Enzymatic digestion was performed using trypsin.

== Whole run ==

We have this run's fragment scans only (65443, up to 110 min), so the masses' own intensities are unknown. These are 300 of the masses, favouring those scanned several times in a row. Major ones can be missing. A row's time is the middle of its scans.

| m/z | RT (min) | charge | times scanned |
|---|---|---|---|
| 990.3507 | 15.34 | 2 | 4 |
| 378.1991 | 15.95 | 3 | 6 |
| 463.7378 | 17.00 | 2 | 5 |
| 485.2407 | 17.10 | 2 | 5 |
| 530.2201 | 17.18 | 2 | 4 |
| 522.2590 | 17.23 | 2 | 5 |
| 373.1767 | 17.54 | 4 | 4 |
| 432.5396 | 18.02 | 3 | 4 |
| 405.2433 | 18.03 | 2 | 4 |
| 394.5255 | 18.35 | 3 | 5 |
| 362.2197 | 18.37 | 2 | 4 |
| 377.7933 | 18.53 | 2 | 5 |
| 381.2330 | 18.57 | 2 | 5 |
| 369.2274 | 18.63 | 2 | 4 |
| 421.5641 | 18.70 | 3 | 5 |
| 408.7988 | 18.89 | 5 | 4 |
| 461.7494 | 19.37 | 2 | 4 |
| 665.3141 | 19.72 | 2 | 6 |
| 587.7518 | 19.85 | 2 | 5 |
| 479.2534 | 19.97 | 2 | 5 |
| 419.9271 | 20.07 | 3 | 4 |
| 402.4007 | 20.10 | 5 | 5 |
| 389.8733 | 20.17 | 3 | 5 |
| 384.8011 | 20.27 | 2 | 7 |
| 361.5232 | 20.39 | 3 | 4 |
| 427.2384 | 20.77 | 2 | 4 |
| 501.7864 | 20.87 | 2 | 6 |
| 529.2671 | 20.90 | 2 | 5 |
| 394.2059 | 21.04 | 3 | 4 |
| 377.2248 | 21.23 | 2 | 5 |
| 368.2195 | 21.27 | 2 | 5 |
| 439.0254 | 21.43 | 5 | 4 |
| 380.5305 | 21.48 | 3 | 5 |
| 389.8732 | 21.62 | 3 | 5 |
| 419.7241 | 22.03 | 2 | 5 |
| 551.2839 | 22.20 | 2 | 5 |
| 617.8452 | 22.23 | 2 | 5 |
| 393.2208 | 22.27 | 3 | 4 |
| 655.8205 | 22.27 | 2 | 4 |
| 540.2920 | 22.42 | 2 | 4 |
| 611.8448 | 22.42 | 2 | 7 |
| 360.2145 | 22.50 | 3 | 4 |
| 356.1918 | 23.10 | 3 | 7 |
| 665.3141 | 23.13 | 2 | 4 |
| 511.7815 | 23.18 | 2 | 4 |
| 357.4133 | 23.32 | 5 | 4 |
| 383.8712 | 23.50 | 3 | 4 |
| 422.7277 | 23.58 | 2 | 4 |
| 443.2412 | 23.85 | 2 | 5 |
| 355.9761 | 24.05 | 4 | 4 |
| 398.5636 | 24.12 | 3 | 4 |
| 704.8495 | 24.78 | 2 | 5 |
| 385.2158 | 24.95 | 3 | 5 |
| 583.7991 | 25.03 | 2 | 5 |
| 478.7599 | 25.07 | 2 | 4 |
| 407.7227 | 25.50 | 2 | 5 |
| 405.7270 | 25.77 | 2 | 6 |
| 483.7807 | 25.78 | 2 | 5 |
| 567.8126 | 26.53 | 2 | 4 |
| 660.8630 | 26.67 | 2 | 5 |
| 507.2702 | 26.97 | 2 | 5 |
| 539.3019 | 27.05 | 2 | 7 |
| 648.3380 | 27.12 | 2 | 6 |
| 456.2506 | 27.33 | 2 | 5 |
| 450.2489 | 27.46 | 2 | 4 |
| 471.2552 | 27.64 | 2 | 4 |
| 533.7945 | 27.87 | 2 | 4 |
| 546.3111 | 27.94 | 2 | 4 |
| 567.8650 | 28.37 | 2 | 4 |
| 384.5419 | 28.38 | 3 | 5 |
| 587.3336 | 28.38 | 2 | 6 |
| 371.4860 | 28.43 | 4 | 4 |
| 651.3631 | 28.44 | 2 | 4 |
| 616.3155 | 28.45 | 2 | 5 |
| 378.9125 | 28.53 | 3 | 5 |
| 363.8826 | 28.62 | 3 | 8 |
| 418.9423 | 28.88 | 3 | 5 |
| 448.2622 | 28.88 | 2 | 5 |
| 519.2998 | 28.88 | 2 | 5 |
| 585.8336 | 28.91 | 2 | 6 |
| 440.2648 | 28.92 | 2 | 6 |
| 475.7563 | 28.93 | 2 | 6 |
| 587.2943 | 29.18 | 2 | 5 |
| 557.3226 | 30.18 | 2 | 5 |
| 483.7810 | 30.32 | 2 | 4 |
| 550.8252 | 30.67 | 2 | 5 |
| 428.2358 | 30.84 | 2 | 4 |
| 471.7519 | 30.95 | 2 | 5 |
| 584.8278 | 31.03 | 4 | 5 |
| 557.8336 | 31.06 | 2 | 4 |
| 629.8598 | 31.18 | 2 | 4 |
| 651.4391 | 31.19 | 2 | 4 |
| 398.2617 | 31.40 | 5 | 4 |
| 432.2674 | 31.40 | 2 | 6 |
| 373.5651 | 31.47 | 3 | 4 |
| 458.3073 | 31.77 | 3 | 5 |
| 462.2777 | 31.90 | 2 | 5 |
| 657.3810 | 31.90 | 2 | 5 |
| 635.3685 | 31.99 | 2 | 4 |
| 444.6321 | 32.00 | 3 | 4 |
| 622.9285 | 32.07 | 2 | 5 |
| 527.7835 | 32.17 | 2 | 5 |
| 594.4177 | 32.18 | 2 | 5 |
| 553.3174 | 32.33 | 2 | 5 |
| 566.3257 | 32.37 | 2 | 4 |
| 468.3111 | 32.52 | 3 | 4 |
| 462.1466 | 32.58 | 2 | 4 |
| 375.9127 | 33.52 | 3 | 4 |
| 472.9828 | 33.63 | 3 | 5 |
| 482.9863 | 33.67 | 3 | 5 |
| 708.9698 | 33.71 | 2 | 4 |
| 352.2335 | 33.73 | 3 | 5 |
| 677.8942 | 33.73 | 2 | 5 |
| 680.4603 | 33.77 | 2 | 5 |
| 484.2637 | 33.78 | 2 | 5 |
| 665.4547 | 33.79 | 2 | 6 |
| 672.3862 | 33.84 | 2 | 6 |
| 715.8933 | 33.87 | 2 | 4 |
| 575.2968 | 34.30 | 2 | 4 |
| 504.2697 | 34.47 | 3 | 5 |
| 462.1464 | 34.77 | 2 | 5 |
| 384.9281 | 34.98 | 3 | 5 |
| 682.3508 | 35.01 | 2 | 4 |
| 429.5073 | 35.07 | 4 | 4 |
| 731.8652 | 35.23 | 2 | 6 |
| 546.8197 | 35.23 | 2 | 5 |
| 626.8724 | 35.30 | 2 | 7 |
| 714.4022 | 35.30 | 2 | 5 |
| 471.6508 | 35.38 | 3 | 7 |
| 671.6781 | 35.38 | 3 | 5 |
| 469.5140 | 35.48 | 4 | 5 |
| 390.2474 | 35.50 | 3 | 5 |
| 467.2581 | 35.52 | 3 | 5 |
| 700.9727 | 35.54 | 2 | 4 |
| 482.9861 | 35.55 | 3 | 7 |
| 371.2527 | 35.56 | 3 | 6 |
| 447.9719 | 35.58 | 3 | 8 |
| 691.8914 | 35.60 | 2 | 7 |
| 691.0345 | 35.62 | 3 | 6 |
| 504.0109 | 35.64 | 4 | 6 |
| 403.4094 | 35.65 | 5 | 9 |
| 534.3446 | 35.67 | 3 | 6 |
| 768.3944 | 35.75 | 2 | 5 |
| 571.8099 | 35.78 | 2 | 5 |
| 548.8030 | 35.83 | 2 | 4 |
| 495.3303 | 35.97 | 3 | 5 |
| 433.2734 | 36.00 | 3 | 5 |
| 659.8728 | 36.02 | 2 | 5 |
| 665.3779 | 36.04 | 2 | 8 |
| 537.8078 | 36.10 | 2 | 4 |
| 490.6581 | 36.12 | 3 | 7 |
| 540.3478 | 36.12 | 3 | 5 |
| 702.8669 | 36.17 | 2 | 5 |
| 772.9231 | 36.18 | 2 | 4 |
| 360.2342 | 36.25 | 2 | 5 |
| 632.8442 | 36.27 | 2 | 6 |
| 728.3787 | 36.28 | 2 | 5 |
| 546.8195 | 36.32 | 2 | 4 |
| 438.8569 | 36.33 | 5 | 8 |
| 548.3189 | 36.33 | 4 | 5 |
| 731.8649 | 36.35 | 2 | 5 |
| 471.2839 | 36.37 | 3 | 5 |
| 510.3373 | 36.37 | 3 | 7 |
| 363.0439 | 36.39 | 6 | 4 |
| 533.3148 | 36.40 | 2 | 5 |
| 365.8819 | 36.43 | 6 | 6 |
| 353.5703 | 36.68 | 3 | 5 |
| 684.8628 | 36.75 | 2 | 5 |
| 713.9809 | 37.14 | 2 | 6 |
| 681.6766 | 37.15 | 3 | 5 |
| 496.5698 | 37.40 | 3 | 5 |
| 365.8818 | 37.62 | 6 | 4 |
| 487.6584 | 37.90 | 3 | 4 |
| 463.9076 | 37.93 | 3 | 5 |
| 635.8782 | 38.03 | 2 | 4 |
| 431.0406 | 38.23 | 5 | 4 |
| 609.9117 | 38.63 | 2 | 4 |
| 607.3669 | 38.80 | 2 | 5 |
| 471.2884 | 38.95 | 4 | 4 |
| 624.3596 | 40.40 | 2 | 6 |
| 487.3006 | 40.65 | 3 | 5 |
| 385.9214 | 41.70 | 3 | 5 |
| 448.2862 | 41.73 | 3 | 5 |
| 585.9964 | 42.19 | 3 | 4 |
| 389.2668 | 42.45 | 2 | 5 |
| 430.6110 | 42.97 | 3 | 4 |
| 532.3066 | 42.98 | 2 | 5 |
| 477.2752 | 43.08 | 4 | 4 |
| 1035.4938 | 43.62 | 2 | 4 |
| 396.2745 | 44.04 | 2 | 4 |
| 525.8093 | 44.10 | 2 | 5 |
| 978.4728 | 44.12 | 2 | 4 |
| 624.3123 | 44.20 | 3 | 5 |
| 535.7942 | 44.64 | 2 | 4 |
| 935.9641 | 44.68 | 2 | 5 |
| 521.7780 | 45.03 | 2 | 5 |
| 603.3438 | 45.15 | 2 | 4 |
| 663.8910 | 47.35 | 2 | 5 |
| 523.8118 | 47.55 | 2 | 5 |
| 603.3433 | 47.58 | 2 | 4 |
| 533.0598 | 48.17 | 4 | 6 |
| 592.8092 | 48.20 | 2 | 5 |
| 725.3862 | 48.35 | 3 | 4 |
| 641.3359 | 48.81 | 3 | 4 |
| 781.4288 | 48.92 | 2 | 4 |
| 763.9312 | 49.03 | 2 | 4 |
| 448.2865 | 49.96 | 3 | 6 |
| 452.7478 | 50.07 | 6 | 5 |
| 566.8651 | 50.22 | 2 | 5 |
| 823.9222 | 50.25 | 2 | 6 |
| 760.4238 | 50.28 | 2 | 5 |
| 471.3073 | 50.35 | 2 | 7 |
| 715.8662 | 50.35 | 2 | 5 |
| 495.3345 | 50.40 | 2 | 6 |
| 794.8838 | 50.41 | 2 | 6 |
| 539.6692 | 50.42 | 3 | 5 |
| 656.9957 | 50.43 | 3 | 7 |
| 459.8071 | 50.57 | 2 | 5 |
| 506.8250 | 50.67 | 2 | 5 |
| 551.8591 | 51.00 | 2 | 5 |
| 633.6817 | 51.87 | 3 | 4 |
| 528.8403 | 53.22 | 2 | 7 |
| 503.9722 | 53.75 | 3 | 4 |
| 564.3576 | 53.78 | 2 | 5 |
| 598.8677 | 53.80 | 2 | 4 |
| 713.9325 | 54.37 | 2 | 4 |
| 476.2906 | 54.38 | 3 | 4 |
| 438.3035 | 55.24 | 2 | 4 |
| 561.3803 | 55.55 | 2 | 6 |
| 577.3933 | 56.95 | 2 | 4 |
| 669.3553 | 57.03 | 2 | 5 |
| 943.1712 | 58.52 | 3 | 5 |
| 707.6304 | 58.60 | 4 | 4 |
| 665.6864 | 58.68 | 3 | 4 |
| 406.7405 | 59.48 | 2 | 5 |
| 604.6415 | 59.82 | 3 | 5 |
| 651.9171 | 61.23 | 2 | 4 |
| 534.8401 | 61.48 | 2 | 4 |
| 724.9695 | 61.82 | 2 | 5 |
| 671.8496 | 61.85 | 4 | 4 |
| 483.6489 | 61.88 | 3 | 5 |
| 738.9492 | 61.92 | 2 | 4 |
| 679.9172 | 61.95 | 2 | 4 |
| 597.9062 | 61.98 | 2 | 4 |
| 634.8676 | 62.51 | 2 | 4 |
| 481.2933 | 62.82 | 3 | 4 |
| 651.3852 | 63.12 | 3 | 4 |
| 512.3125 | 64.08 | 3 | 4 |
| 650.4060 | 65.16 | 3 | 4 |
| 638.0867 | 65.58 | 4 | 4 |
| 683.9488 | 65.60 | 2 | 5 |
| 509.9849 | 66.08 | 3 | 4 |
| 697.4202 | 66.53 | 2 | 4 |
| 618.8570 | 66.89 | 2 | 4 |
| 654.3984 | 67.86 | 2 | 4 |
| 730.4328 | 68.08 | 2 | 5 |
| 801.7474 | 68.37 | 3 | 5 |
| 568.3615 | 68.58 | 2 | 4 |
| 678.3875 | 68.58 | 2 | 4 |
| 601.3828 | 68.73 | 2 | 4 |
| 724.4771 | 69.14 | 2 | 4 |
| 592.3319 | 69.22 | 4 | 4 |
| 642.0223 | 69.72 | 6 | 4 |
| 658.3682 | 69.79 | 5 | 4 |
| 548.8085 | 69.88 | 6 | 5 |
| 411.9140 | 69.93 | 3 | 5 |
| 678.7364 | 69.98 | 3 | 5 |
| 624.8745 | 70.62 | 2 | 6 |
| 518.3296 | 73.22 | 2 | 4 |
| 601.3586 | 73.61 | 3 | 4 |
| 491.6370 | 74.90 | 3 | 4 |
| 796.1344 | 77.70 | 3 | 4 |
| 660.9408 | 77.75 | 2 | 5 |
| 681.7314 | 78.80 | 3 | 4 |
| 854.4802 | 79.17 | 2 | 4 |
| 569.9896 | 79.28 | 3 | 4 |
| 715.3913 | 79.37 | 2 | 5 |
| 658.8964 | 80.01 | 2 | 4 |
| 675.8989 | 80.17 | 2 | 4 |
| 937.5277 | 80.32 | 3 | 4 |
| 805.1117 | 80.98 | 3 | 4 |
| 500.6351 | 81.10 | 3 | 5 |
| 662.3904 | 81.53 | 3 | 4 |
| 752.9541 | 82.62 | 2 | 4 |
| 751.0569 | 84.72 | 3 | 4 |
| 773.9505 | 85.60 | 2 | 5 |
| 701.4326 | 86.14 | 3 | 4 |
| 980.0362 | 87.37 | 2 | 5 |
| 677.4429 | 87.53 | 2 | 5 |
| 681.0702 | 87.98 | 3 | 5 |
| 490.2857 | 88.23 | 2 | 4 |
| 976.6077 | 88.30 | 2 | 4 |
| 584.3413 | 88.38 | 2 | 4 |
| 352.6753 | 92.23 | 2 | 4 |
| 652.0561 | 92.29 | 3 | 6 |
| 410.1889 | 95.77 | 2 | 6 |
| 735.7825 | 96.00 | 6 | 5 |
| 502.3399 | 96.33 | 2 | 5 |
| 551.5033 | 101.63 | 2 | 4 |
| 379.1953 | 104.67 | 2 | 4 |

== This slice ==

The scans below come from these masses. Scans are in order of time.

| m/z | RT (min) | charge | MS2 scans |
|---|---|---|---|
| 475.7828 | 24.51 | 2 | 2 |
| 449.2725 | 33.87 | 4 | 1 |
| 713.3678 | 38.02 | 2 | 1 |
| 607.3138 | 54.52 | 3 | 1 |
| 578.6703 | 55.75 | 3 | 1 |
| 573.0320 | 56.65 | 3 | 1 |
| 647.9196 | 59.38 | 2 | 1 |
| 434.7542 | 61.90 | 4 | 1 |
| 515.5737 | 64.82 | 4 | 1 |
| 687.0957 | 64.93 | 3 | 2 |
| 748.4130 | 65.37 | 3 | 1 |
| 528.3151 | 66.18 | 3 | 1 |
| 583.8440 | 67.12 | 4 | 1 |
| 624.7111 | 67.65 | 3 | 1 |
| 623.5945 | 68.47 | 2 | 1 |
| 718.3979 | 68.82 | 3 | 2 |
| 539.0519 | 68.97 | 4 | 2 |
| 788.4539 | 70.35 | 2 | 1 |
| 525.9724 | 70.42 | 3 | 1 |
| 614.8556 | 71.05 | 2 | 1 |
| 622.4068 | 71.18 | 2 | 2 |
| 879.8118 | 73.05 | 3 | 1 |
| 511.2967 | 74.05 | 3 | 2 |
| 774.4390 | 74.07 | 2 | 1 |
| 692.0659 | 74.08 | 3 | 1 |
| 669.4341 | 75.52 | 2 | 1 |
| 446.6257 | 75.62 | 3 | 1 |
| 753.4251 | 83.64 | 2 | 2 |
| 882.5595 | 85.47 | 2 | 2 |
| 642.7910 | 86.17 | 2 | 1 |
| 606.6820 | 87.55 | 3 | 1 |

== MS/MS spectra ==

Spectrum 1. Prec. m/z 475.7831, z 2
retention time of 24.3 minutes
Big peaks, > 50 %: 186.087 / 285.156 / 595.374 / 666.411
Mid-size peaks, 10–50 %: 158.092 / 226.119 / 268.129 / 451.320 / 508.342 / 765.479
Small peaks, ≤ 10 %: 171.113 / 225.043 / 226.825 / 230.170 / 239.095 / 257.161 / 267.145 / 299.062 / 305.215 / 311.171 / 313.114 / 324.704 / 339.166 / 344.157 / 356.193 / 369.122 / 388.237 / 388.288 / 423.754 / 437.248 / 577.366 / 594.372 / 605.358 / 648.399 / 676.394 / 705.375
Explained peaks:
* 451.320 = y1 +K[TMTpro]
* 508.342 = y2 +G
* 595.374 = y3 +S
* 666.411 = y4 +A
* 765.479 = y5 +V
* 186.087 = b2 +NA
* 285.156 = b3 +V
* 356.193 = b4 +A
* 577.366 = y3-H2O
* 648.399 = y4-H2O
* 324.704 = y4-H2O++
* 267.145 = b3-H2O
* 268.129 = b3-NH3
* 339.166 = b4-NH3
* 158.092 = a2
* 257.161 = a3
* 171.113 = int. AV
* 305.215 = whole tag
Match: NAVASGK[TMTpro]
Match confidence: almost certain, 99%
Also possible: -

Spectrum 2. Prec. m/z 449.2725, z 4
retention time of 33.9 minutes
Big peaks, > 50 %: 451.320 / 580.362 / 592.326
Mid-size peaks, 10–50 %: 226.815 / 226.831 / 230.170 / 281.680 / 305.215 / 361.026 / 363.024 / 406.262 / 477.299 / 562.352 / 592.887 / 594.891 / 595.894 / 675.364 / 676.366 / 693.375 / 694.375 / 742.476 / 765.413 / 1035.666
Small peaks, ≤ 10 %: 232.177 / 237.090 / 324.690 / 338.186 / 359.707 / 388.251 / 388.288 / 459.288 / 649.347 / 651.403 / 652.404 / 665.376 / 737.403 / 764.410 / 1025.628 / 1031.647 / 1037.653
Explained peaks: -
Match: not identified

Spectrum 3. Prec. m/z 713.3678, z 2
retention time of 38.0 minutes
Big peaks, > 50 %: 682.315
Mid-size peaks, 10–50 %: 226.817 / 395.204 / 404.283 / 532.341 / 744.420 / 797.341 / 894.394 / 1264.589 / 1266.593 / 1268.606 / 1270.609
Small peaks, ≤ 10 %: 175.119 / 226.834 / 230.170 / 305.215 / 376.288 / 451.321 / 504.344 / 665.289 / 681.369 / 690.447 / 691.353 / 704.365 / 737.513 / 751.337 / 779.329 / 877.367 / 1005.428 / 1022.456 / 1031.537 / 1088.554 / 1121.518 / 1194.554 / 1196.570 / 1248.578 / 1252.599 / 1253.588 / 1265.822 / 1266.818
Explained peaks:
* 175.119 = y1 +R
* 395.204 = y3 +GY
* 682.315 = y6 +GTE
* 797.341 = y7 +N[Deamidated]
* 894.394 = y8 +P
* 1022.456 = y9 +Q
* 404.283 = b1 +[TMTpro]-V
* 532.341 = b2 +Q
* 744.420 = b4 +PN[Deamidated]
* 1031.537 = b7 +GTE
* 1088.554 = b8 +G
* 665.289 = y6-NH3
* 779.329 = y7-H2O
* 877.367 = y8-NH3
* 1005.428 = y9-NH3
* 376.288 = a1
* 504.344 = a2
* 704.365 = prec-H2O++
* 305.215 = whole tag
Match: [TMTpro]-VQPN[Deamidated]GTEGYR
Match confidence: almost certain, 99%
Also possible: -

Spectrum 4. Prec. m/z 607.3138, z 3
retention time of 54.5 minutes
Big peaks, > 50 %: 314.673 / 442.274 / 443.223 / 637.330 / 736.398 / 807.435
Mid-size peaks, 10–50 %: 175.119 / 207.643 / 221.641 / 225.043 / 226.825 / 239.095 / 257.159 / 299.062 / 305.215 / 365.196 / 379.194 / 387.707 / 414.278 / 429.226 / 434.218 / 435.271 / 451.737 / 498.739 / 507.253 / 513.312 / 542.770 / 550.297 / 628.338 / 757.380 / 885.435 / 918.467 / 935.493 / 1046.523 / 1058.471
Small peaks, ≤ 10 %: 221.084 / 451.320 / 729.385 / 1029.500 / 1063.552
Explained peaks:
* 175.119 = y1 +R
* 435.271 = y3 +FI
* 550.297 = y4 +D
* 637.330 = y5 +S
* 736.398 = y6 +V
* 807.435 = y7 +A
* 935.493 = y8 +Q
* 1063.552 = y9 +Q
* 442.274 = b1 +[TMTpro]-H
* 221.641 = b1++
* 513.312 = b2 +A
* 257.159 = b2++
* 628.338 = b3 +D
* 314.673 = b3++
* 757.380 = b4 +E
* 379.194 = b4++
* 885.435 = b5 +Q
* 443.223 = b5++
* 507.253 = b6++ +Q
* 542.770 = b7++ +A
* 918.467 = y8-NH3
* 1046.523 = y9-NH3
* 434.218 = b5-H2O++
* 498.739 = b6-NH3++
* 414.278 = a1
* 729.385 = a4
* 305.215 = whole tag
Match: [TMTpro]-HADEQQAVSDFIR
Match confidence: almost certain, 99%
Also possible: -

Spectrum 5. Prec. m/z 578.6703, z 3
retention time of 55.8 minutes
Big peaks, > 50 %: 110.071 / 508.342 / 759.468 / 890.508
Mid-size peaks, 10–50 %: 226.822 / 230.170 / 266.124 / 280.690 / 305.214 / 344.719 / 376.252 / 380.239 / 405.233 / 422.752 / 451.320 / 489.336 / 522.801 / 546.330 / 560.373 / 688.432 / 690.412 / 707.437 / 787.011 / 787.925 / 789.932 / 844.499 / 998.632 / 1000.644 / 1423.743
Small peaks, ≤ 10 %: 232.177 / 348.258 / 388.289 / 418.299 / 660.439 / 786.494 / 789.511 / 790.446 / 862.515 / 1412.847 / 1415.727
Explained peaks:
* 451.320 = y1 +K[TMTpro]
* 508.342 = y2 +G
* 707.437 = y4 +QA
* 844.499 = y5 +H
* 422.752 = y5++
* 376.252 = b1 +[TMTpro]-A
* 489.336 = b2 +L
* 560.373 = b3 +A
* 688.432 = b4 +Q
* 759.468 = b5 +A
* 890.508 = b6 +M
* 690.412 = y4-NH3
* 348.258 = a1
* 660.439 = a4
* 862.515 = a6
* 266.124 = int. HQ
* 110.071 = immonium H
* 305.214 = whole tag
Match: [TMTpro]-ALAQAMHQAGK[TMTpro]
Match confidence: almost certain, 99%
Also possible: -

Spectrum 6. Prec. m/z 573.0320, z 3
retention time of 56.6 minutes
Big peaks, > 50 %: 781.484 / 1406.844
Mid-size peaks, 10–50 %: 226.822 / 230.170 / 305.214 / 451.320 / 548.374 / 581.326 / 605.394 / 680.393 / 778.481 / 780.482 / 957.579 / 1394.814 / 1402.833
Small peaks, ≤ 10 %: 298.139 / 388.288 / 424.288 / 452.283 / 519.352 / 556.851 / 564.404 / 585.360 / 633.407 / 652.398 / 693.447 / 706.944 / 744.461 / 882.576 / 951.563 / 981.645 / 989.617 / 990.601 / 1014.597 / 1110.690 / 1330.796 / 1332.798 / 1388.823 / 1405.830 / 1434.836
Explained peaks:
* 451.320 = y1 +K[TMTpro]
* 548.374 = y2 +P
* 605.394 = y3 +G
* 519.352 = y4++ +K[TMTpro]
* 633.407 = y6++ +EV
* 452.283 = b1 +[TMTpro]-F
* 581.326 = b2 +E
* 680.393 = b3 +V
* 556.851 = b4++ +K[TMTpro]
* 585.360 = b5++ +G
* 424.288 = a1
* 652.398 = a3
* 305.214 = whole tag
Match: [TMTpro]-FEVK[TMTpro]GPK[TMTpro]
Match confidence: almost certain, 99%
Also possible: -

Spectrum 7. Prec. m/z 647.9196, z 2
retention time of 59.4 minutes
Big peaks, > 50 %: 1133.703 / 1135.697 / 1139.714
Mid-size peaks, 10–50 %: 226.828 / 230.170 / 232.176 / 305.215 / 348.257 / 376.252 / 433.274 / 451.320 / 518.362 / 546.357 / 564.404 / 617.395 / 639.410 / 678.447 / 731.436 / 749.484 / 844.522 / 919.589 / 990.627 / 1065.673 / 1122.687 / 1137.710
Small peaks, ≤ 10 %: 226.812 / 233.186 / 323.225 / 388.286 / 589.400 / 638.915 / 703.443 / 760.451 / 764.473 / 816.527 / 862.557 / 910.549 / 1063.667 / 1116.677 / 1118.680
Explained peaks:
* 451.320 = y1 +K[TMTpro]
* 564.404 = y2 +L
* 678.447 = y3 +N
* 749.484 = y4 +A
* 919.589 = y6 +GL
* 376.252 = b1 +[TMTpro]-A
* 433.274 = b2 +G
* 546.357 = b3 +L
* 617.395 = b4 +A
* 731.436 = b5 +N
* 844.522 = b6 +L
* 348.257 = a1
* 518.362 = a3
* 589.400 = a4
* 703.443 = a5
* 816.527 = a6
* 638.915 = prec-H2O++
* 639.410 = prec-NH3++
* 305.215 = whole tag
Match: [TMTpro]-AGLANLK[TMTpro]
Match confidence: highly likely, 90%
Also possible: -

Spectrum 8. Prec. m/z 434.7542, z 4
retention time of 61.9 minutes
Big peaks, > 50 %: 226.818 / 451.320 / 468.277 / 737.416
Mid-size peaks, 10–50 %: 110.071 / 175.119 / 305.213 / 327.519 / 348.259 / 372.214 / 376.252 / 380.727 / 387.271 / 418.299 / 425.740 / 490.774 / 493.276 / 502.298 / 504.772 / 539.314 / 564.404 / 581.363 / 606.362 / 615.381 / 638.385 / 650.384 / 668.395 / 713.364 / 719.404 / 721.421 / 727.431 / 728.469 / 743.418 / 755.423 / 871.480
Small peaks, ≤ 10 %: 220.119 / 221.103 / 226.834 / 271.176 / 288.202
Explained peaks:
* 175.119 = y1 +R
* 288.202 = y2 +L
* 387.271 = y3 +V
* 502.298 = y4 +D
* 615.381 = y5 +I
* 728.469 = y6 +I
* 493.276 = b2 +[TMTpro]-MG
* 606.362 = b3 +I
* 743.418 = b4 +H
* 372.214 = b4++
* 871.480 = b5 +Q
* 504.772 = b6++ +H
* 271.176 = y2-NH3
* 110.071 = immonium H
* 305.213 = whole tag
Match: [TMTpro]-MGIHQHIIDVLR
Match confidence: almost certain, 99%
Also possible: -

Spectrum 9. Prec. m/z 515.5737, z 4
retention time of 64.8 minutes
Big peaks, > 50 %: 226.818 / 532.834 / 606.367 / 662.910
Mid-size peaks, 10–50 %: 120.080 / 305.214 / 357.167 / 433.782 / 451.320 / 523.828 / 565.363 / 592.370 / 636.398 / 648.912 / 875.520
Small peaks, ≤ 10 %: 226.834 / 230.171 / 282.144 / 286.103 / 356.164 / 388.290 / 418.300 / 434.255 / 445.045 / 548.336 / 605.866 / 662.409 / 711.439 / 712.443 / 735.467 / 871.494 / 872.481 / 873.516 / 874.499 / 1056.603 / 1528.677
Explained peaks:
* 451.320 = y1 +K[TMTpro]
* 565.363 = y2 +N
* 636.398 = y3 +A
* 735.467 = y4 +V
* 434.255 = b1 +[TMTpro]-E
* 433.782 = b2++ +K[TMTpro]
* 532.834 = b4++ +PT
* 606.367 = b5++ +F
* 662.910 = b6++ +L
* 712.443 = b7++ +V
* 548.336 = y2-NH3
* 523.828 = b4-H2O++
* 120.080 = immonium F
* 305.214 = whole tag
Match: [TMTpro]-EK[TMTpro]PTFLVANK[TMTpro]
Match confidence: almost certain, 99%
Also possible: -

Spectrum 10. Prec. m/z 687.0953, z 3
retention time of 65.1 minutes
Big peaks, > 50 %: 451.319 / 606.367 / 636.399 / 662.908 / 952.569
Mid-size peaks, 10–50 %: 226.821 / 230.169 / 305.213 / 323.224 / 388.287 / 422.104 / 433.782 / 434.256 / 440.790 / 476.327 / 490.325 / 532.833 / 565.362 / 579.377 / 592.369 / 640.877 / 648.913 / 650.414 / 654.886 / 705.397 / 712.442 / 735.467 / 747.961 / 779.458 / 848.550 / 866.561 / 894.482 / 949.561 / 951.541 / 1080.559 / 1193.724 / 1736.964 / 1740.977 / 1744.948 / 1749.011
Same neutral mass as scan 9, at another charge and at about the same time. Shared peaks include that scan's b4++, b5++, b6++, b7++, y1, y2, y3 and y4.
Explained peaks:
* 451.319 = y1 +K[TMTpro]
* 565.362 = y2 +N
* 636.399 = y3 +A
* 735.467 = y4 +V
* 848.550 = y5 +L
* 1193.724 = y8 +PTF
* 434.256 = b1 +[TMTpro]-E
* 866.561 = b2 +K[TMTpro]
* 433.782 = b2++
* 532.833 = b4++ +PT
* 606.367 = b5++ +F
* 662.908 = b6++ +L
* 712.442 = b7++ +V
* 747.961 = b8++ +A
* 305.213 = whole tag
Match: [TMTpro]-EK[TMTpro]PTFLVANK[TMTpro]
Match confidence: almost certain, 99%
Also possible: -

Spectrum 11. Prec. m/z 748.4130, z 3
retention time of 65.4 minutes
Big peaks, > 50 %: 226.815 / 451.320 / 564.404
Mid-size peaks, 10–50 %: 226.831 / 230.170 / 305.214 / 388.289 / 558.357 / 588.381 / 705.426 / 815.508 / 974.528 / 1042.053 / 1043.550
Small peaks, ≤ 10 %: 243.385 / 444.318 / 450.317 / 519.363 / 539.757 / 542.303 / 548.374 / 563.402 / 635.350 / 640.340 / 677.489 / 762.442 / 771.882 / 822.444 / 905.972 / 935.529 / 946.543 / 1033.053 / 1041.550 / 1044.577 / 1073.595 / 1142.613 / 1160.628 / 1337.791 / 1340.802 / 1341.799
Explained peaks:
* 451.320 = y1 +K[TMTpro]
* 588.381 = y2 +H
* 815.508 = y4 +NL
* 946.543 = y5 +M
* 542.303 = y6++ +H
* 635.350 = y8++ +VS
* 558.357 = b3 +[TMTpro]-PGV
* 705.426 = b4 +F
* 762.442 = b5 +G
* 974.528 = b7 +PD
* 1073.595 = b8 +V
* 1160.628 = b9 +S
* 771.882 = b12++ +HMN
* 1142.613 = b9-H2O
* 640.340 = b10-H2O++
* 305.214 = whole tag
Match: [TMTpro]-PGVFGPDVSHMNLHK[TMTpro]
Match confidence: almost certain, 99%
Also possible: -

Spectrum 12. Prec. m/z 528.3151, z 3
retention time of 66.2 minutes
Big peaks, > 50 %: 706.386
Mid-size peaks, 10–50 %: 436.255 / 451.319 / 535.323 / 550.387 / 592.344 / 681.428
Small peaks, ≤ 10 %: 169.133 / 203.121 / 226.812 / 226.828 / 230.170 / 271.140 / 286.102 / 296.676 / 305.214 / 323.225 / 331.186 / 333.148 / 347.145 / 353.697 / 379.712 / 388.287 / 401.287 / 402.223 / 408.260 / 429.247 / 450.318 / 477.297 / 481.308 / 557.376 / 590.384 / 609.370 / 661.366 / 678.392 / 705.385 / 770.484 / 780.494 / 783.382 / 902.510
Explained peaks:
* 451.319 = y1 +K[TMTpro]
* 550.387 = y2 +V
* 681.428 = y3 +M
* 780.494 = y4 +V
* 436.255 = b1 +[TMTpro]-M
* 535.323 = b2 +V
* 592.344 = b3 +G
* 706.386 = b4 +N
* 902.510 = b6 +PV
* 408.260 = a1
* 678.392 = a4
* 271.140 = int. VGN
* 305.214 = whole tag
Match: [TMTpro]-MVGNPVMVK[TMTpro]
Match confidence: almost certain, 99%
Also possible: -

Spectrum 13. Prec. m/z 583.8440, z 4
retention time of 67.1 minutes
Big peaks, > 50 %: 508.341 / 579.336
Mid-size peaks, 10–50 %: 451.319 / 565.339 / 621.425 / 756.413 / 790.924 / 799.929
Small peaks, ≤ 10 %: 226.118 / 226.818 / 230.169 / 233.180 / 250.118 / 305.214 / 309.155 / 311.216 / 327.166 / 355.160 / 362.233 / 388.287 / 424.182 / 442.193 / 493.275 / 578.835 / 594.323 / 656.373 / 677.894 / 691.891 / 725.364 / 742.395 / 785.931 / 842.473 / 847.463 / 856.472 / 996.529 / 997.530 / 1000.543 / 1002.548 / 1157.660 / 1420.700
Explained peaks:
* 451.319 = y1 +K[TMTpro]
* 508.341 = y2 +G
* 621.425 = y3 +I
* 311.216 = y3++
* 362.233 = b1 +[TMTpro]-G
* 493.275 = b2 +M
* 594.323 = b3 +T
* 725.364 = b4 +M
* 1157.660 = b5 +K[TMTpro]
* 579.336 = b5++
* 656.373 = b7++ +PG
* 691.891 = b8++ +A
* 756.413 = b9++ +E
* 799.929 = b10++ +S
* 856.472 = b11++ +I
* 790.924 = b10-H2O++
* 847.463 = b11-H2O++
* 226.118 = int. PGA
* 355.160 = int. PGAE
* 442.193 = int. PGAES
* 305.214 = whole tag
Match: [TMTpro]-GMTMK[TMTpro]PGAESIIGK[TMTpro]
Match confidence: almost certain, 99%
Also possible: -

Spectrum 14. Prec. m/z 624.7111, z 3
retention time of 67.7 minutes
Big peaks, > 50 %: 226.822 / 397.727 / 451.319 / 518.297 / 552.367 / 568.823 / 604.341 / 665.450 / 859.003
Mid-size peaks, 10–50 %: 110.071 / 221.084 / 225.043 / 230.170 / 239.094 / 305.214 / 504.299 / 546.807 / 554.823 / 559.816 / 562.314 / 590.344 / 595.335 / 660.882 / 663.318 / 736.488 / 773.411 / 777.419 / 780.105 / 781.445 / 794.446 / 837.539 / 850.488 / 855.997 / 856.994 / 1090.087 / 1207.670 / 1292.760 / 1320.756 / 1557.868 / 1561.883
Explained peaks:
* 451.319 = y1 +K[TMTpro]
* 552.367 = y2 +T
* 665.450 = y3 +L
* 736.488 = y4 +A
* 837.539 = y5 +T
* 794.446 = b4
* 397.727 = b4++
* 518.297 = b6++ +LQ
* 568.823 = b7++ +T
* 1207.670 = b8 +A
* 604.341 = b8++
* 1320.756 = b9 +L
* 660.882 = b9++
* 777.419 = b4-NH3
* 559.816 = b7-H2O++
* 595.335 = b8-H2O++
* 1292.760 = a9
* 305.214 = whole tag
Match: [TMTpro]-RFADLQTALTK[TMTpro]
Match confidence: almost certain, 99%
Also possible: -

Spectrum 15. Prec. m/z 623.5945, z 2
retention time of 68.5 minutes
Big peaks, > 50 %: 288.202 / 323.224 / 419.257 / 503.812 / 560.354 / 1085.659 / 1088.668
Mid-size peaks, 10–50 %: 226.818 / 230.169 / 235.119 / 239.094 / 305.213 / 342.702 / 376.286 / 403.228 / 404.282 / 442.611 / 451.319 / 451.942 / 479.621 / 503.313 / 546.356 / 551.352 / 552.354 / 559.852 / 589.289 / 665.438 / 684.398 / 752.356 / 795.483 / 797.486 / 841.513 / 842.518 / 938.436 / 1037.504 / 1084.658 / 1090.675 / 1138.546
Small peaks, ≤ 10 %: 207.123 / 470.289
Explained peaks: -
Match: unassigned

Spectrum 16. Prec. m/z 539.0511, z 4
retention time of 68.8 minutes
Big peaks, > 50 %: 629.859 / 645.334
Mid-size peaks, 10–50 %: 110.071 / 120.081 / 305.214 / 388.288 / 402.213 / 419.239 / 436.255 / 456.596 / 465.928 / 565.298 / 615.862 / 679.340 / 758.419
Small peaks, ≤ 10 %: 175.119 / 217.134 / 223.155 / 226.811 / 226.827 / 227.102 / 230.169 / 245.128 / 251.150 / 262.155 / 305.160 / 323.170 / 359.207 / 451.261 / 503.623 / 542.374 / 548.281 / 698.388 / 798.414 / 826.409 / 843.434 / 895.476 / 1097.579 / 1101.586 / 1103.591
Explained peaks:
* 175.119 = y1 +R
* 419.239 = y3 +PF
* 548.281 = y4 +E
* 645.334 = y5 +P
* 323.170 = y5++
* 758.419 = y6 +L
* 895.476 = y7 +H
* 436.255 = b1 +[TMTpro]-M
* 565.298 = b2 +E
* 679.340 = b3 +N
* 826.409 = b4 +F
* 629.859 = b5++ +K[TMTpro]
* 698.388 = b6++ +H
* 465.928 = b6+++
* 503.623 = b7+++ +L
* 305.160 = y2-NH3
* 402.213 = y3-NH3
* 798.414 = a4
* 217.134 = int. PF-CO
* 223.155 = int. HL-CO
* 227.102 = int. PE
* 245.128 = int. PF
* 251.150 = int. HL
* 110.071 = immonium H
* 120.081 = immonium F
* 305.214 = whole tag
Match: [TMTpro]-MENFK[TMTpro]HLPEPFR
Match confidence: almost certain, 99%
Also possible: -

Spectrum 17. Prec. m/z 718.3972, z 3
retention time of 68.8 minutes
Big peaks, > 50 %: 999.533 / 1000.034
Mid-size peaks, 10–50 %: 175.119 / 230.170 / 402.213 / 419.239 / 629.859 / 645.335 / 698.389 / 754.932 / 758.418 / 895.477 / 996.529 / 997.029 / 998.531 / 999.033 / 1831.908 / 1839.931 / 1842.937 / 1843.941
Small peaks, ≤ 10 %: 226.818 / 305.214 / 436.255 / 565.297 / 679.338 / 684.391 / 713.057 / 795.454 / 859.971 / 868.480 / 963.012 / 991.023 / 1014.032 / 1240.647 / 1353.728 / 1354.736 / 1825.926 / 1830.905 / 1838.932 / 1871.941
The same neutral mass as scan 16, in a different charge state and at about the same time. The peaks in common include that scan's b3, b5++, b6++, y1, y3, y5, y6 and y7.
Explained peaks:
* 175.119 = y1 +R
* 419.239 = y3 +PF
* 645.335 = y5 +PE
* 758.418 = y6 +L
* 895.477 = y7 +H
* 436.255 = b1 +[TMTpro]-M
* 565.297 = b2 +E
* 679.338 = b3 +N
* 629.859 = b5++ +FK[TMTpro]
* 698.389 = b6++ +H
* 754.932 = b7++ +L
* 402.213 = y3-NH3
* 305.214 = whole tag
Match: [TMTpro]-MENFK[TMTpro]HLPEPFR
Match confidence: almost certain, 99%
Also possible: -

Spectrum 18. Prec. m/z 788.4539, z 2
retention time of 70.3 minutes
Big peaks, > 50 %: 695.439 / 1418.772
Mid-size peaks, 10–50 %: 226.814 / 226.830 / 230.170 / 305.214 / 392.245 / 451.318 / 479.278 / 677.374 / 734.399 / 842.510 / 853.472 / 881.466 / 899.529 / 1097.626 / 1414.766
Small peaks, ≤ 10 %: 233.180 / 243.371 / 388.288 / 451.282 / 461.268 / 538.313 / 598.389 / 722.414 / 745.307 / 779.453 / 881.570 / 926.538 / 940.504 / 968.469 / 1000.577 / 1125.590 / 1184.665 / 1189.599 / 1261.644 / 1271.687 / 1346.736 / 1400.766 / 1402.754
Explained peaks:
* 451.318 = y1 +K[TMTpro]
* 598.389 = y2 +F
* 695.439 = y3 +P
* 842.510 = y4 +F
* 899.529 = y5 +G
* 1000.577 = y6 +T
* 1097.626 = y7 +P
* 1184.665 = y8 +S
* 392.245 = b1 +[TMTpro]-S
* 479.278 = b2 +S
* 677.374 = b4 +PT
* 734.399 = b5 +G
* 881.466 = b6 +F
* 1125.590 = b8 +PF
* 461.268 = b2-H2O
* 451.282 = a2
* 853.472 = a6
* 779.453 = prec-H2O++
* 305.214 = whole tag
Match: [TMTpro]-SSPTGFPFK[TMTpro]
Match confidence: almost certain, 99%
Also possible: -

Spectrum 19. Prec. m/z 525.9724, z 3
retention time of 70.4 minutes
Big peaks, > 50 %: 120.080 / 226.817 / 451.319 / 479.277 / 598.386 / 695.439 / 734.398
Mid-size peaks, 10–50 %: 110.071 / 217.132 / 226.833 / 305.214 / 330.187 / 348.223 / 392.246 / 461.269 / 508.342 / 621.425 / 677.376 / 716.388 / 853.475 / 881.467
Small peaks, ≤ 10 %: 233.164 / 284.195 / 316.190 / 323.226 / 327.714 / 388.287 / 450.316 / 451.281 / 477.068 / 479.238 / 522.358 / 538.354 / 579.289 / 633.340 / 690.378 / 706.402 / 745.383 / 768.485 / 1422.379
The same neutral mass as scan 18, at another charge and at about the same time. Shared peaks include scan 18's b1, b2, b4, b5, b6, y1, y2 and y3.
Explained peaks:
* 451.319 = y1 +K[TMTpro]
* 598.386 = y2 +F
* 695.439 = y3 +P
* 348.223 = y3++
* 392.246 = b1 +[TMTpro]-S
* 479.277 = b2 +S
* 677.376 = b4 +PT
* 734.398 = b5 +G
* 881.467 = b6 +F
* 461.269 = b2-H2O
* 716.388 = b5-H2O
* 451.281 = a2
* 706.402 = a5
* 853.475 = a6
* 120.080 = immonium F
* 305.214 = whole tag
Match: [TMTpro]-SSPTGFPFK[TMTpro]
Match confidence: almost certain, 99%
Also possible: -

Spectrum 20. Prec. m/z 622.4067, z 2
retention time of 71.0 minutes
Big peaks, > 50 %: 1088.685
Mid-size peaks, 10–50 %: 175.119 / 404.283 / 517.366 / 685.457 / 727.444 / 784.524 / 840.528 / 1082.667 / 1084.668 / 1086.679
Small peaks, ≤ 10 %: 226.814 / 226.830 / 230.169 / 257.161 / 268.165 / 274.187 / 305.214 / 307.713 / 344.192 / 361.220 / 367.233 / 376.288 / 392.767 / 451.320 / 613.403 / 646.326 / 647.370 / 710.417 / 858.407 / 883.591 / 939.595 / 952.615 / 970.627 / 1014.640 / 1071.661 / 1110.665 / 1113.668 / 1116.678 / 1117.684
Explained peaks:
* 175.119 = y1 +R
* 274.187 = y2 +V
* 361.220 = y3 +S
* 727.444 = y7
* 840.528 = y8 +L
* 404.283 = b1 +[TMTpro]-V
* 517.366 = b2 +L
* 685.457 = b4 +PA
* 784.524 = b5 +V
* 883.591 = b6 +V
* 970.627 = b7 +S
* 257.161 = y2-NH3
* 344.192 = y3-NH3
* 710.417 = y7-NH3
* 952.615 = b7-H2O
* 376.288 = a1
* 613.403 = prec-H2O++
* 268.165 = int. PAV
* 367.233 = int. PAVV
* 305.214 = whole tag
Match: [TMTpro]-VLPAVVSVR
Match confidence: almost certain, 99%
Also possible: -

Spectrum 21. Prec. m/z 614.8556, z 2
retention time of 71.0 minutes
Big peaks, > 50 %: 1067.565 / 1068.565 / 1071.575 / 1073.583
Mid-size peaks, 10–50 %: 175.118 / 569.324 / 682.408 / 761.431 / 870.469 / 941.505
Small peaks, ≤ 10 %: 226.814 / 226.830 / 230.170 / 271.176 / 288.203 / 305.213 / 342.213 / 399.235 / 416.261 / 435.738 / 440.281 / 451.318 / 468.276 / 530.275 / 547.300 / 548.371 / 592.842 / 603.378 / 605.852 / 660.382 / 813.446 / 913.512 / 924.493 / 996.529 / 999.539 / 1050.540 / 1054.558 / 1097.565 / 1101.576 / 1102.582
Explained peaks:
* 175.118 = y1 +R
* 288.203 = y2 +L
* 416.261 = y4 +GA
* 547.300 = y5 +M
* 660.382 = y6 +L
* 761.431 = y7 +T
* 468.276 = b1 +[TMTpro]-Y
* 569.324 = b2 +T
* 682.408 = b3 +L
* 813.446 = b4 +M
* 870.469 = b5 +G
* 941.505 = b6 +A
* 271.176 = y2-NH3
* 342.213 = y3-NH3
* 399.235 = y4-NH3
* 530.275 = y5-NH3
* 440.281 = a1
* 913.512 = a6
* 605.852 = prec-H2O++
* 305.213 = whole tag
Match: [TMTpro]-YTLMGALR
Match confidence: almost certain, 99%
Also possible: -

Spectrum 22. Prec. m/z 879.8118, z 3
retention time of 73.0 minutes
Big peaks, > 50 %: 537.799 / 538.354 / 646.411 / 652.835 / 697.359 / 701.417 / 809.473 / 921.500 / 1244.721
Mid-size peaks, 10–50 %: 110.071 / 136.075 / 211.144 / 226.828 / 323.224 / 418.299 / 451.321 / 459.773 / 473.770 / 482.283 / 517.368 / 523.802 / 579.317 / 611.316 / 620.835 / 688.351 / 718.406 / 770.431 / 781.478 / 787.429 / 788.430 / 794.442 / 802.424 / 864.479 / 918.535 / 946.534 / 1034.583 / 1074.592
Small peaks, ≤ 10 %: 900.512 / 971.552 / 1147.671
Explained peaks:
* 451.321 = y1 +K[TMTpro]
* 538.354 = y2 +S
* 701.417 = y3 +Y
* 864.479 = y4 +Y
* 921.500 = y5 +G
* 1034.583 = y6 +I
* 1147.671 = y7 +L
* 1244.721 = y8 +P
* 418.299 = b1 +[TMTpro]-L
* 517.368 = b2 +V
* 646.411 = b3 +E
* 809.473 = b4 +Y
* 946.534 = b5 +H
* 473.770 = b5++
* 1074.592 = b6 +Q
* 537.799 = b6++
* 611.316 = b7++ +M[Oxidation]
* 697.359 = b9++ +TA
* 802.424 = b11++ +PL
* 652.835 = b8-H2O++
* 688.351 = b9-H2O++
* 781.478 = a4
* 918.535 = a5
* 211.144 = int. PL
* 110.071 = immonium H
* 136.075 = immonium Y
Match: [TMTpro]-LVEYHQM[Oxidation]TAPLIGYYSK[TMTpro]
Match confidence: almost certain, 99%
Also possible: -

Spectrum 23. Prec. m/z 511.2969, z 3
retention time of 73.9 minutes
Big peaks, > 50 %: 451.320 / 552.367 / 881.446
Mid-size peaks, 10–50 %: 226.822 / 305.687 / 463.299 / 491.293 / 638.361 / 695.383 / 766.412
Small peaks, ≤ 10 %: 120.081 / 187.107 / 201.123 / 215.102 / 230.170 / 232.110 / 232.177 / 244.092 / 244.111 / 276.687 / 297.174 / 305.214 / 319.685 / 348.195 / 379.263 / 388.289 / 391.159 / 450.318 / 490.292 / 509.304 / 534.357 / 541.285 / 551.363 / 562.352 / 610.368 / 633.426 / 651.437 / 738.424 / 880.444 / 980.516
Explained peaks:
* 451.320 = y1 +K[TMTpro]
* 552.367 = y2 +T
* 276.687 = y2++
* 651.437 = y3 +V
* 491.293 = b1 +[TMTpro]-W
* 638.361 = b2 +F
* 695.383 = b3 +G
* 881.446 = b5 +AD
* 980.516 = b6 +V
* 534.357 = y2-H2O
* 633.426 = y3-H2O
* 463.299 = a1
* 610.368 = a2
* 187.107 = int. DV-CO
* 201.123 = int. VT
* 215.102 = int. DV
* 244.092 = int. GAD
* 391.159 = int. FGAD
* 120.081 = immonium F
* 305.214 = whole tag
Match: [TMTpro]-WFGADVTK[TMTpro]
Match confidence: almost certain, 99%
Also possible: -

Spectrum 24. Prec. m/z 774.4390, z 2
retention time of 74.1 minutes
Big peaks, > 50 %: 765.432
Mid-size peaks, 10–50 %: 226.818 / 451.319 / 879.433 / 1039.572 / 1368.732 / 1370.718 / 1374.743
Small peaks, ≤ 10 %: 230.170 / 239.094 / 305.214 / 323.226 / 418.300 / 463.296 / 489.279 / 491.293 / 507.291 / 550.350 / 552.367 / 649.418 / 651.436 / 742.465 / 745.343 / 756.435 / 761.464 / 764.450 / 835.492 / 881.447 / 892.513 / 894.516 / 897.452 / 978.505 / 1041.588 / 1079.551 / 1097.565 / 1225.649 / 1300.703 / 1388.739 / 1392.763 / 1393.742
Relative to scan 23, the neutral mass is about 15.99 Da heavier. Recurring here: scan 23's y1, y2 and y3. Shifted by that mass: scan 23's b1 to 507.291, b5 to 897.452.
Explained peaks:
* 451.319 = y1 +K[TMTpro]
* 552.367 = y2 +T
* 651.436 = y3 +V
* 894.516 = y6 +GAD
* 1041.588 = y7 +F
* 507.291 = b1 +[TMTpro]-W[Oxidation]
* 897.452 = b5
* 1097.565 = b7 +VT
* 879.433 = b5-H2O
* 978.505 = b6-H2O
* 1079.551 = b7-H2O
* 765.432 = prec-H2O++
* 305.214 = whole tag
Match: [TMTpro]-W[Oxidation]FGADVTK[TMTpro]
Match confidence: highly likely, 90%
Also possible: -

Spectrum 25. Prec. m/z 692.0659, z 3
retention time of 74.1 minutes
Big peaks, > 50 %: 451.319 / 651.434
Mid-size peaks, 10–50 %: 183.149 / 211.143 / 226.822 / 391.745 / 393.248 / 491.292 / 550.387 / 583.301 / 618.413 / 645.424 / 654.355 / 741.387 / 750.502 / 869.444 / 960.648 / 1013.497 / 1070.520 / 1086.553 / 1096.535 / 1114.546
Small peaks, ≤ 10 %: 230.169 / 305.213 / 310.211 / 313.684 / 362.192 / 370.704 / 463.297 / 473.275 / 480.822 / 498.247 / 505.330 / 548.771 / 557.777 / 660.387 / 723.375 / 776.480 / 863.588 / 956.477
Explained peaks:
* 451.319 = y1 +K[TMTpro]
* 550.387 = y2 +V
* 651.434 = y3 +T
* 750.502 = y4 +V
* 863.588 = y5 +I
* 480.822 = y6++ +P
* 491.292 = b1 +[TMTpro]-W
* 654.355 = b2 +Y
* 741.387 = b3 +S
* 869.444 = b4 +Q
* 956.477 = b5 +S
* 1013.497 = b6 +G
* 1114.546 = b7 +T
* 723.375 = b3-H2O
* 1096.535 = b7-H2O
* 463.297 = a1
* 1086.553 = a7
* 183.149 = int. PI-CO
* 211.143 = int. PI
* 310.211 = int. PIV
* 305.213 = whole tag
Match: [TMTpro]-WYSQSGTPIVTVK[TMTpro]
Match confidence: almost certain, 99%
Also possible: -

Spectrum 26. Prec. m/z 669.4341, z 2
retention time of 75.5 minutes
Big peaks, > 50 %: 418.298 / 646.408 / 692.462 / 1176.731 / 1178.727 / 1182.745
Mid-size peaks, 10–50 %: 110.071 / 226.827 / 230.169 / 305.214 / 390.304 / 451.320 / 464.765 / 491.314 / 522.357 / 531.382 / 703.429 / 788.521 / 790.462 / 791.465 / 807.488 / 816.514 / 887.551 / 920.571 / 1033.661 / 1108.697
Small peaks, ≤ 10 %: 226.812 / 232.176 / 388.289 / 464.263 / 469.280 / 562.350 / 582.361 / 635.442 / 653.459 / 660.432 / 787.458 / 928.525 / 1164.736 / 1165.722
Explained peaks:
* 451.320 = y1 +K[TMTpro]
* 522.357 = y2 +A
* 635.442 = y3 +L
* 692.462 = y4 +G
* 807.488 = y5 +D
* 920.571 = y6 +L
* 418.298 = b1 +[TMTpro]-L
* 531.382 = b2 +L
* 646.408 = b3 +D
* 703.429 = b4 +G
* 816.514 = b5 +L
* 887.551 = b6 +A
* 790.462 = y5-NH3
* 390.304 = a1
* 788.521 = a5
* 660.432 = prec-H2O++
* 305.214 = whole tag
Match: [TMTpro]-LLDGLAK[TMTpro]
Match confidence: almost certain, 99%
Also possible: -

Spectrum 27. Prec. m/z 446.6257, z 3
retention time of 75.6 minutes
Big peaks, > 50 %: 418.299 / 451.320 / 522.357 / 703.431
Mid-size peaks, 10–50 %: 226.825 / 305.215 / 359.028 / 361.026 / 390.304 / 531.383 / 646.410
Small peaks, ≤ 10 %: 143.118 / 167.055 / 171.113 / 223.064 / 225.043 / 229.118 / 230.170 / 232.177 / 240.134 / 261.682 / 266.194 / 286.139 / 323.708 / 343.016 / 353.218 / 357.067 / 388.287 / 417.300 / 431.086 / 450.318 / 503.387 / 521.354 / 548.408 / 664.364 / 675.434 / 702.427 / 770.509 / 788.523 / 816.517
Same neutral mass as scan 26, in a different charge state and at about the same time. The peaks in common include scan 26's b1, b2, b3, b4, b5, y1 and y2.
Explained peaks:
* 451.320 = y1 +K[TMTpro]
* 522.357 = y2 +A
* 261.682 = y2++
* 418.299 = b1 +[TMTpro]-L
* 531.383 = b2 +L
* 646.410 = b3 +D
* 703.431 = b4 +G
* 816.517 = b5 +L
* 675.434 = y4-NH3
* 390.304 = a1
* 503.387 = a2
* 788.523 = a5
* 143.118 = int. GL-CO
* 171.113 = int. GL
* 229.118 = int. LD
* 286.139 = int. LDG
* 305.215 = whole tag
Match: [TMTpro]-LLDGLAK[TMTpro]
Match confidence: almost certain, 99%
Also possible: -

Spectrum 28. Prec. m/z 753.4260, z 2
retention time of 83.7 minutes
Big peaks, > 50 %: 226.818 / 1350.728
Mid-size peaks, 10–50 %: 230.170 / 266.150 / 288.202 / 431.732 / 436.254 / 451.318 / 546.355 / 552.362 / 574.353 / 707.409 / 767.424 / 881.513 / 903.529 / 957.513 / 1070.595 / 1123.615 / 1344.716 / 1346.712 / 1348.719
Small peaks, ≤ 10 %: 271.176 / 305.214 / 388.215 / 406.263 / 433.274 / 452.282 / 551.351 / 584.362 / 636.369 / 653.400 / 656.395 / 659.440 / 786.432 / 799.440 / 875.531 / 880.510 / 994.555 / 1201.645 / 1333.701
Explained peaks:
* 288.202 = y2 +IR
* 799.440 = y6
* 957.513 = y8 +SA
* 1070.595 = y9 +L
* 436.254 = b1 +[TMTpro]-M
* 636.369 = b3 +LS
* 707.409 = b4 +A
* 903.529 = b6 +PV
* 271.176 = y2-NH3
* 875.531 = a6
* 305.214 = whole tag
Match: [TMTpro]-MLSAPVWEIR
Match confidence: almost certain, 99%
Also possible: -

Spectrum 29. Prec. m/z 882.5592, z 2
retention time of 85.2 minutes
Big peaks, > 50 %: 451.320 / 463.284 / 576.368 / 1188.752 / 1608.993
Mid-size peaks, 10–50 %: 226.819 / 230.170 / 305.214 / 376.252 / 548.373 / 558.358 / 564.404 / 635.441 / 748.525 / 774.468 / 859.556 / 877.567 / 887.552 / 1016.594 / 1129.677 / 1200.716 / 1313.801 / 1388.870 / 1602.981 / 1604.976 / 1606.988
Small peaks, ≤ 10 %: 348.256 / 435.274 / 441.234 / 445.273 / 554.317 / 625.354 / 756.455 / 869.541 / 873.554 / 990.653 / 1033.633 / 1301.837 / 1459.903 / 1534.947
Explained peaks:
* 451.320 = y1 +K[TMTpro]
* 564.404 = y2 +L
* 635.441 = y3 +A
* 748.525 = y4 +L
* 877.567 = y5 +E
* 990.653 = y6 +I
* 1188.752 = y8 +PT
* 1301.837 = y9 +L
* 1388.870 = y10 +S
* 376.252 = b1 +[TMTpro]-A
* 463.284 = b2 +S
* 576.368 = b3 +L
* 774.468 = b5 +PT
* 887.552 = b6 +I
* 1016.594 = b7 +E
* 1129.677 = b8 +L
* 1200.716 = b9 +A
* 1313.801 = b10 +L
* 859.556 = y5-H2O
* 445.273 = b2-H2O
* 558.358 = b3-H2O
* 756.455 = b5-H2O
* 869.541 = b6-H2O
* 348.256 = a1
* 548.373 = a3
* 873.554 = prec-H2O++
* 441.234 = int. PTIE
* 554.317 = int. PTIEL
* 625.354 = int. PTIELA
* 305.214 = whole tag
Match: [TMTpro]-ASLPTIELALK[TMTpro]
Match confidence: almost certain, 99%
Also possible: -

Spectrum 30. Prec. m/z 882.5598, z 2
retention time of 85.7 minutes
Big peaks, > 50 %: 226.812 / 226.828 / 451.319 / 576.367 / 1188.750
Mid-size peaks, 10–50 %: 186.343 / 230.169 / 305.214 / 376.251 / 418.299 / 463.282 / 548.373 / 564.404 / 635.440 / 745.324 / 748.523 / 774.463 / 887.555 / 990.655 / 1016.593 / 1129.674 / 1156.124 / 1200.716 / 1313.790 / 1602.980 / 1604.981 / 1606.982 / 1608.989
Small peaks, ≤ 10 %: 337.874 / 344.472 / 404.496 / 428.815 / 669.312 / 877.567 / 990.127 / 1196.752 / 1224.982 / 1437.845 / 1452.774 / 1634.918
The same precursor as scan 29. Shared peaks include that scan's b10, y1, y2, y3, y4, y5, y6 and y8.
Explained peaks:
* 451.319 = y1 +K[TMTpro]
* 564.404 = y2 +L
* 635.440 = y3 +A
* 748.523 = y4 +L
* 877.567 = y5 +E
* 990.655 = y6 +I
* 1188.750 = y8 +PT
* 376.251 = b1 +[TMTpro]-A
* 463.282 = b2 +S
* 576.367 = b3 +L
* 774.463 = b5 +PT
* 887.555 = b6 +I
* 1016.593 = b7 +E
* 1129.674 = b8 +L
* 1200.716 = b9 +A
* 1313.790 = b10 +L
* 548.373 = a3
* 305.214 = whole tag
Match: [TMTpro]-ASLPTIELALK[TMTpro]
Match confidence: almost certain, 99%
Also possible: -

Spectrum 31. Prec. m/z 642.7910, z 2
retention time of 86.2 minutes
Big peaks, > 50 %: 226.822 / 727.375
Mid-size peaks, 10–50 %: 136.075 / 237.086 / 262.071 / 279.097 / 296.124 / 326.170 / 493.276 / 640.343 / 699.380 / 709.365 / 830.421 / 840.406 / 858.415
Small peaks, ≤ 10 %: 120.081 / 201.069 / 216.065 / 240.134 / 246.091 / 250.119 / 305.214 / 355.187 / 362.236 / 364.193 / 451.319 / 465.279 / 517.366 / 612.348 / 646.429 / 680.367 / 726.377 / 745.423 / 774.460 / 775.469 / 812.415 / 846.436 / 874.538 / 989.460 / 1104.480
Explained peaks:
* 296.124 = y2 +NY
* 362.236 = b1 +[TMTpro]-G
* 493.276 = b2 +M
* 640.343 = b3 +F
* 727.375 = b4 +S
* 858.415 = b5 +M
* 989.460 = b6 +M
* 279.097 = y2-NH3
* 709.365 = b4-H2O
* 840.406 = b5-H2O
* 465.279 = a2
* 612.348 = a3
* 699.380 = a4
* 830.421 = a5
* 246.091 = int. MN
* 120.081 = immonium F
* 136.075 = immonium Y
* 305.214 = whole tag
Match: [TMTpro]-GMFSMMNY
Match confidence: almost certain, 99%
Also possible: -

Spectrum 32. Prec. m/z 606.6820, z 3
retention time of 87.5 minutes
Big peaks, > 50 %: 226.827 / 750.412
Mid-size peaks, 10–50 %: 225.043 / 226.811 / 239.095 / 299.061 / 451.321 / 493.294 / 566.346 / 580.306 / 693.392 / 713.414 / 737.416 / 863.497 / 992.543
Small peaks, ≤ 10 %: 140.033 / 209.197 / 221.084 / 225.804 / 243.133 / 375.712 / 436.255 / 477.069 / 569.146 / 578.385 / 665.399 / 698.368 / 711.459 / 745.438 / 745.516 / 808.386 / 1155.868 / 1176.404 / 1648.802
Explained peaks:
* 451.321 = y1 +K[TMTpro]
* 566.346 = y2 +D
* 713.414 = y3 +F
* 436.255 = b1 +[TMTpro]-M
* 580.306 = b3 +GS
* 693.392 = b4 +I
* 750.412 = b5 +G
* 863.497 = b6 +L
* 992.543 = b7 +E
* 665.399 = a4
* 243.133 = int. LE
Match: [TMTpro]-MGSIGLEIFDK[TMTpro]
Match confidence: almost certain, 99%
Also possible: -

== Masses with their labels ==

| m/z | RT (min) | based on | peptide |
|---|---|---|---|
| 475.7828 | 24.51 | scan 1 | NAVASGK[TMTpro] |
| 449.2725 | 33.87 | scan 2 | no label |
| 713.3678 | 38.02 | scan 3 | [TMTpro]-VQPN[Deamidated]GTEGYR |
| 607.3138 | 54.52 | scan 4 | [TMTpro]-HADEQQAVSDFIR |
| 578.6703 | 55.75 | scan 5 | [TMTpro]-ALAQAMHQAGK[TMTpro] |
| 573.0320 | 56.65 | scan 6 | [TMTpro]-FEVK[TMTpro]GPK[TMTpro] |
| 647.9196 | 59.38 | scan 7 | [TMTpro]-AGLANLK[TMTpro] |
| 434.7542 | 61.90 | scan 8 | [TMTpro]-MGIHQHIIDVLR |
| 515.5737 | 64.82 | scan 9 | [TMTpro]-EK[TMTpro]PTFLVANK[TMTpro] |
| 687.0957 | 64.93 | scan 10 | [TMTpro]-EK[TMTpro]PTFLVANK[TMTpro] |
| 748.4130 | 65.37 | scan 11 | [TMTpro]-PGVFGPDVSHMNLHK[TMTpro] |
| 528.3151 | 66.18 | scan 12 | [TMTpro]-MVGNPVMVK[TMTpro] |
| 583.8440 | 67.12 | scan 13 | [TMTpro]-GMTMK[TMTpro]PGAESIIGK[TMTpro] |
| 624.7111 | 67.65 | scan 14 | [TMTpro]-RFADLQTALTK[TMTpro] |
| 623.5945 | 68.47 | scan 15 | no label |
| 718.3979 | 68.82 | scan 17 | [TMTpro]-MENFK[TMTpro]HLPEPFR |
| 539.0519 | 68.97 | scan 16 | [TMTpro]-MENFK[TMTpro]HLPEPFR |
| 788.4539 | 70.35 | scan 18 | [TMTpro]-SSPTGFPFK[TMTpro] |
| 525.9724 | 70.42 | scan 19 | [TMTpro]-SSPTGFPFK[TMTpro] |
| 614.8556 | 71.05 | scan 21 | [TMTpro]-YTLMGALR |
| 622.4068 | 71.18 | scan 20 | [TMTpro]-VLPAVVSVR |
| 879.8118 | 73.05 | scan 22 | [TMTpro]-LVEYHQM[Oxidation]TAPLIGYYSK[TMTpro] |
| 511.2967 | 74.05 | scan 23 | [TMTpro]-WFGADVTK[TMTpro] |
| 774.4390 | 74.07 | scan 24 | [TMTpro]-W[Oxidation]FGADVTK[TMTpro] |
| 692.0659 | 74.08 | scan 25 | [TMTpro]-WYSQSGTPIVTVK[TMTpro] |
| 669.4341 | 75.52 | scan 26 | [TMTpro]-LLDGLAK[TMTpro] |
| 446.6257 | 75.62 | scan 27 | [TMTpro]-LLDGLAK[TMTpro] |
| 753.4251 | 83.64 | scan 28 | [TMTpro]-MLSAPVWEIR |
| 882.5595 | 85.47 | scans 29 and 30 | [TMTpro]-ASLPTIELALK[TMTpro] |
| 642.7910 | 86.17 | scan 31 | [TMTpro]-GMFSMMNY |
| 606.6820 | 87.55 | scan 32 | [TMTpro]-MGSIGLEIFDK[TMTpro] |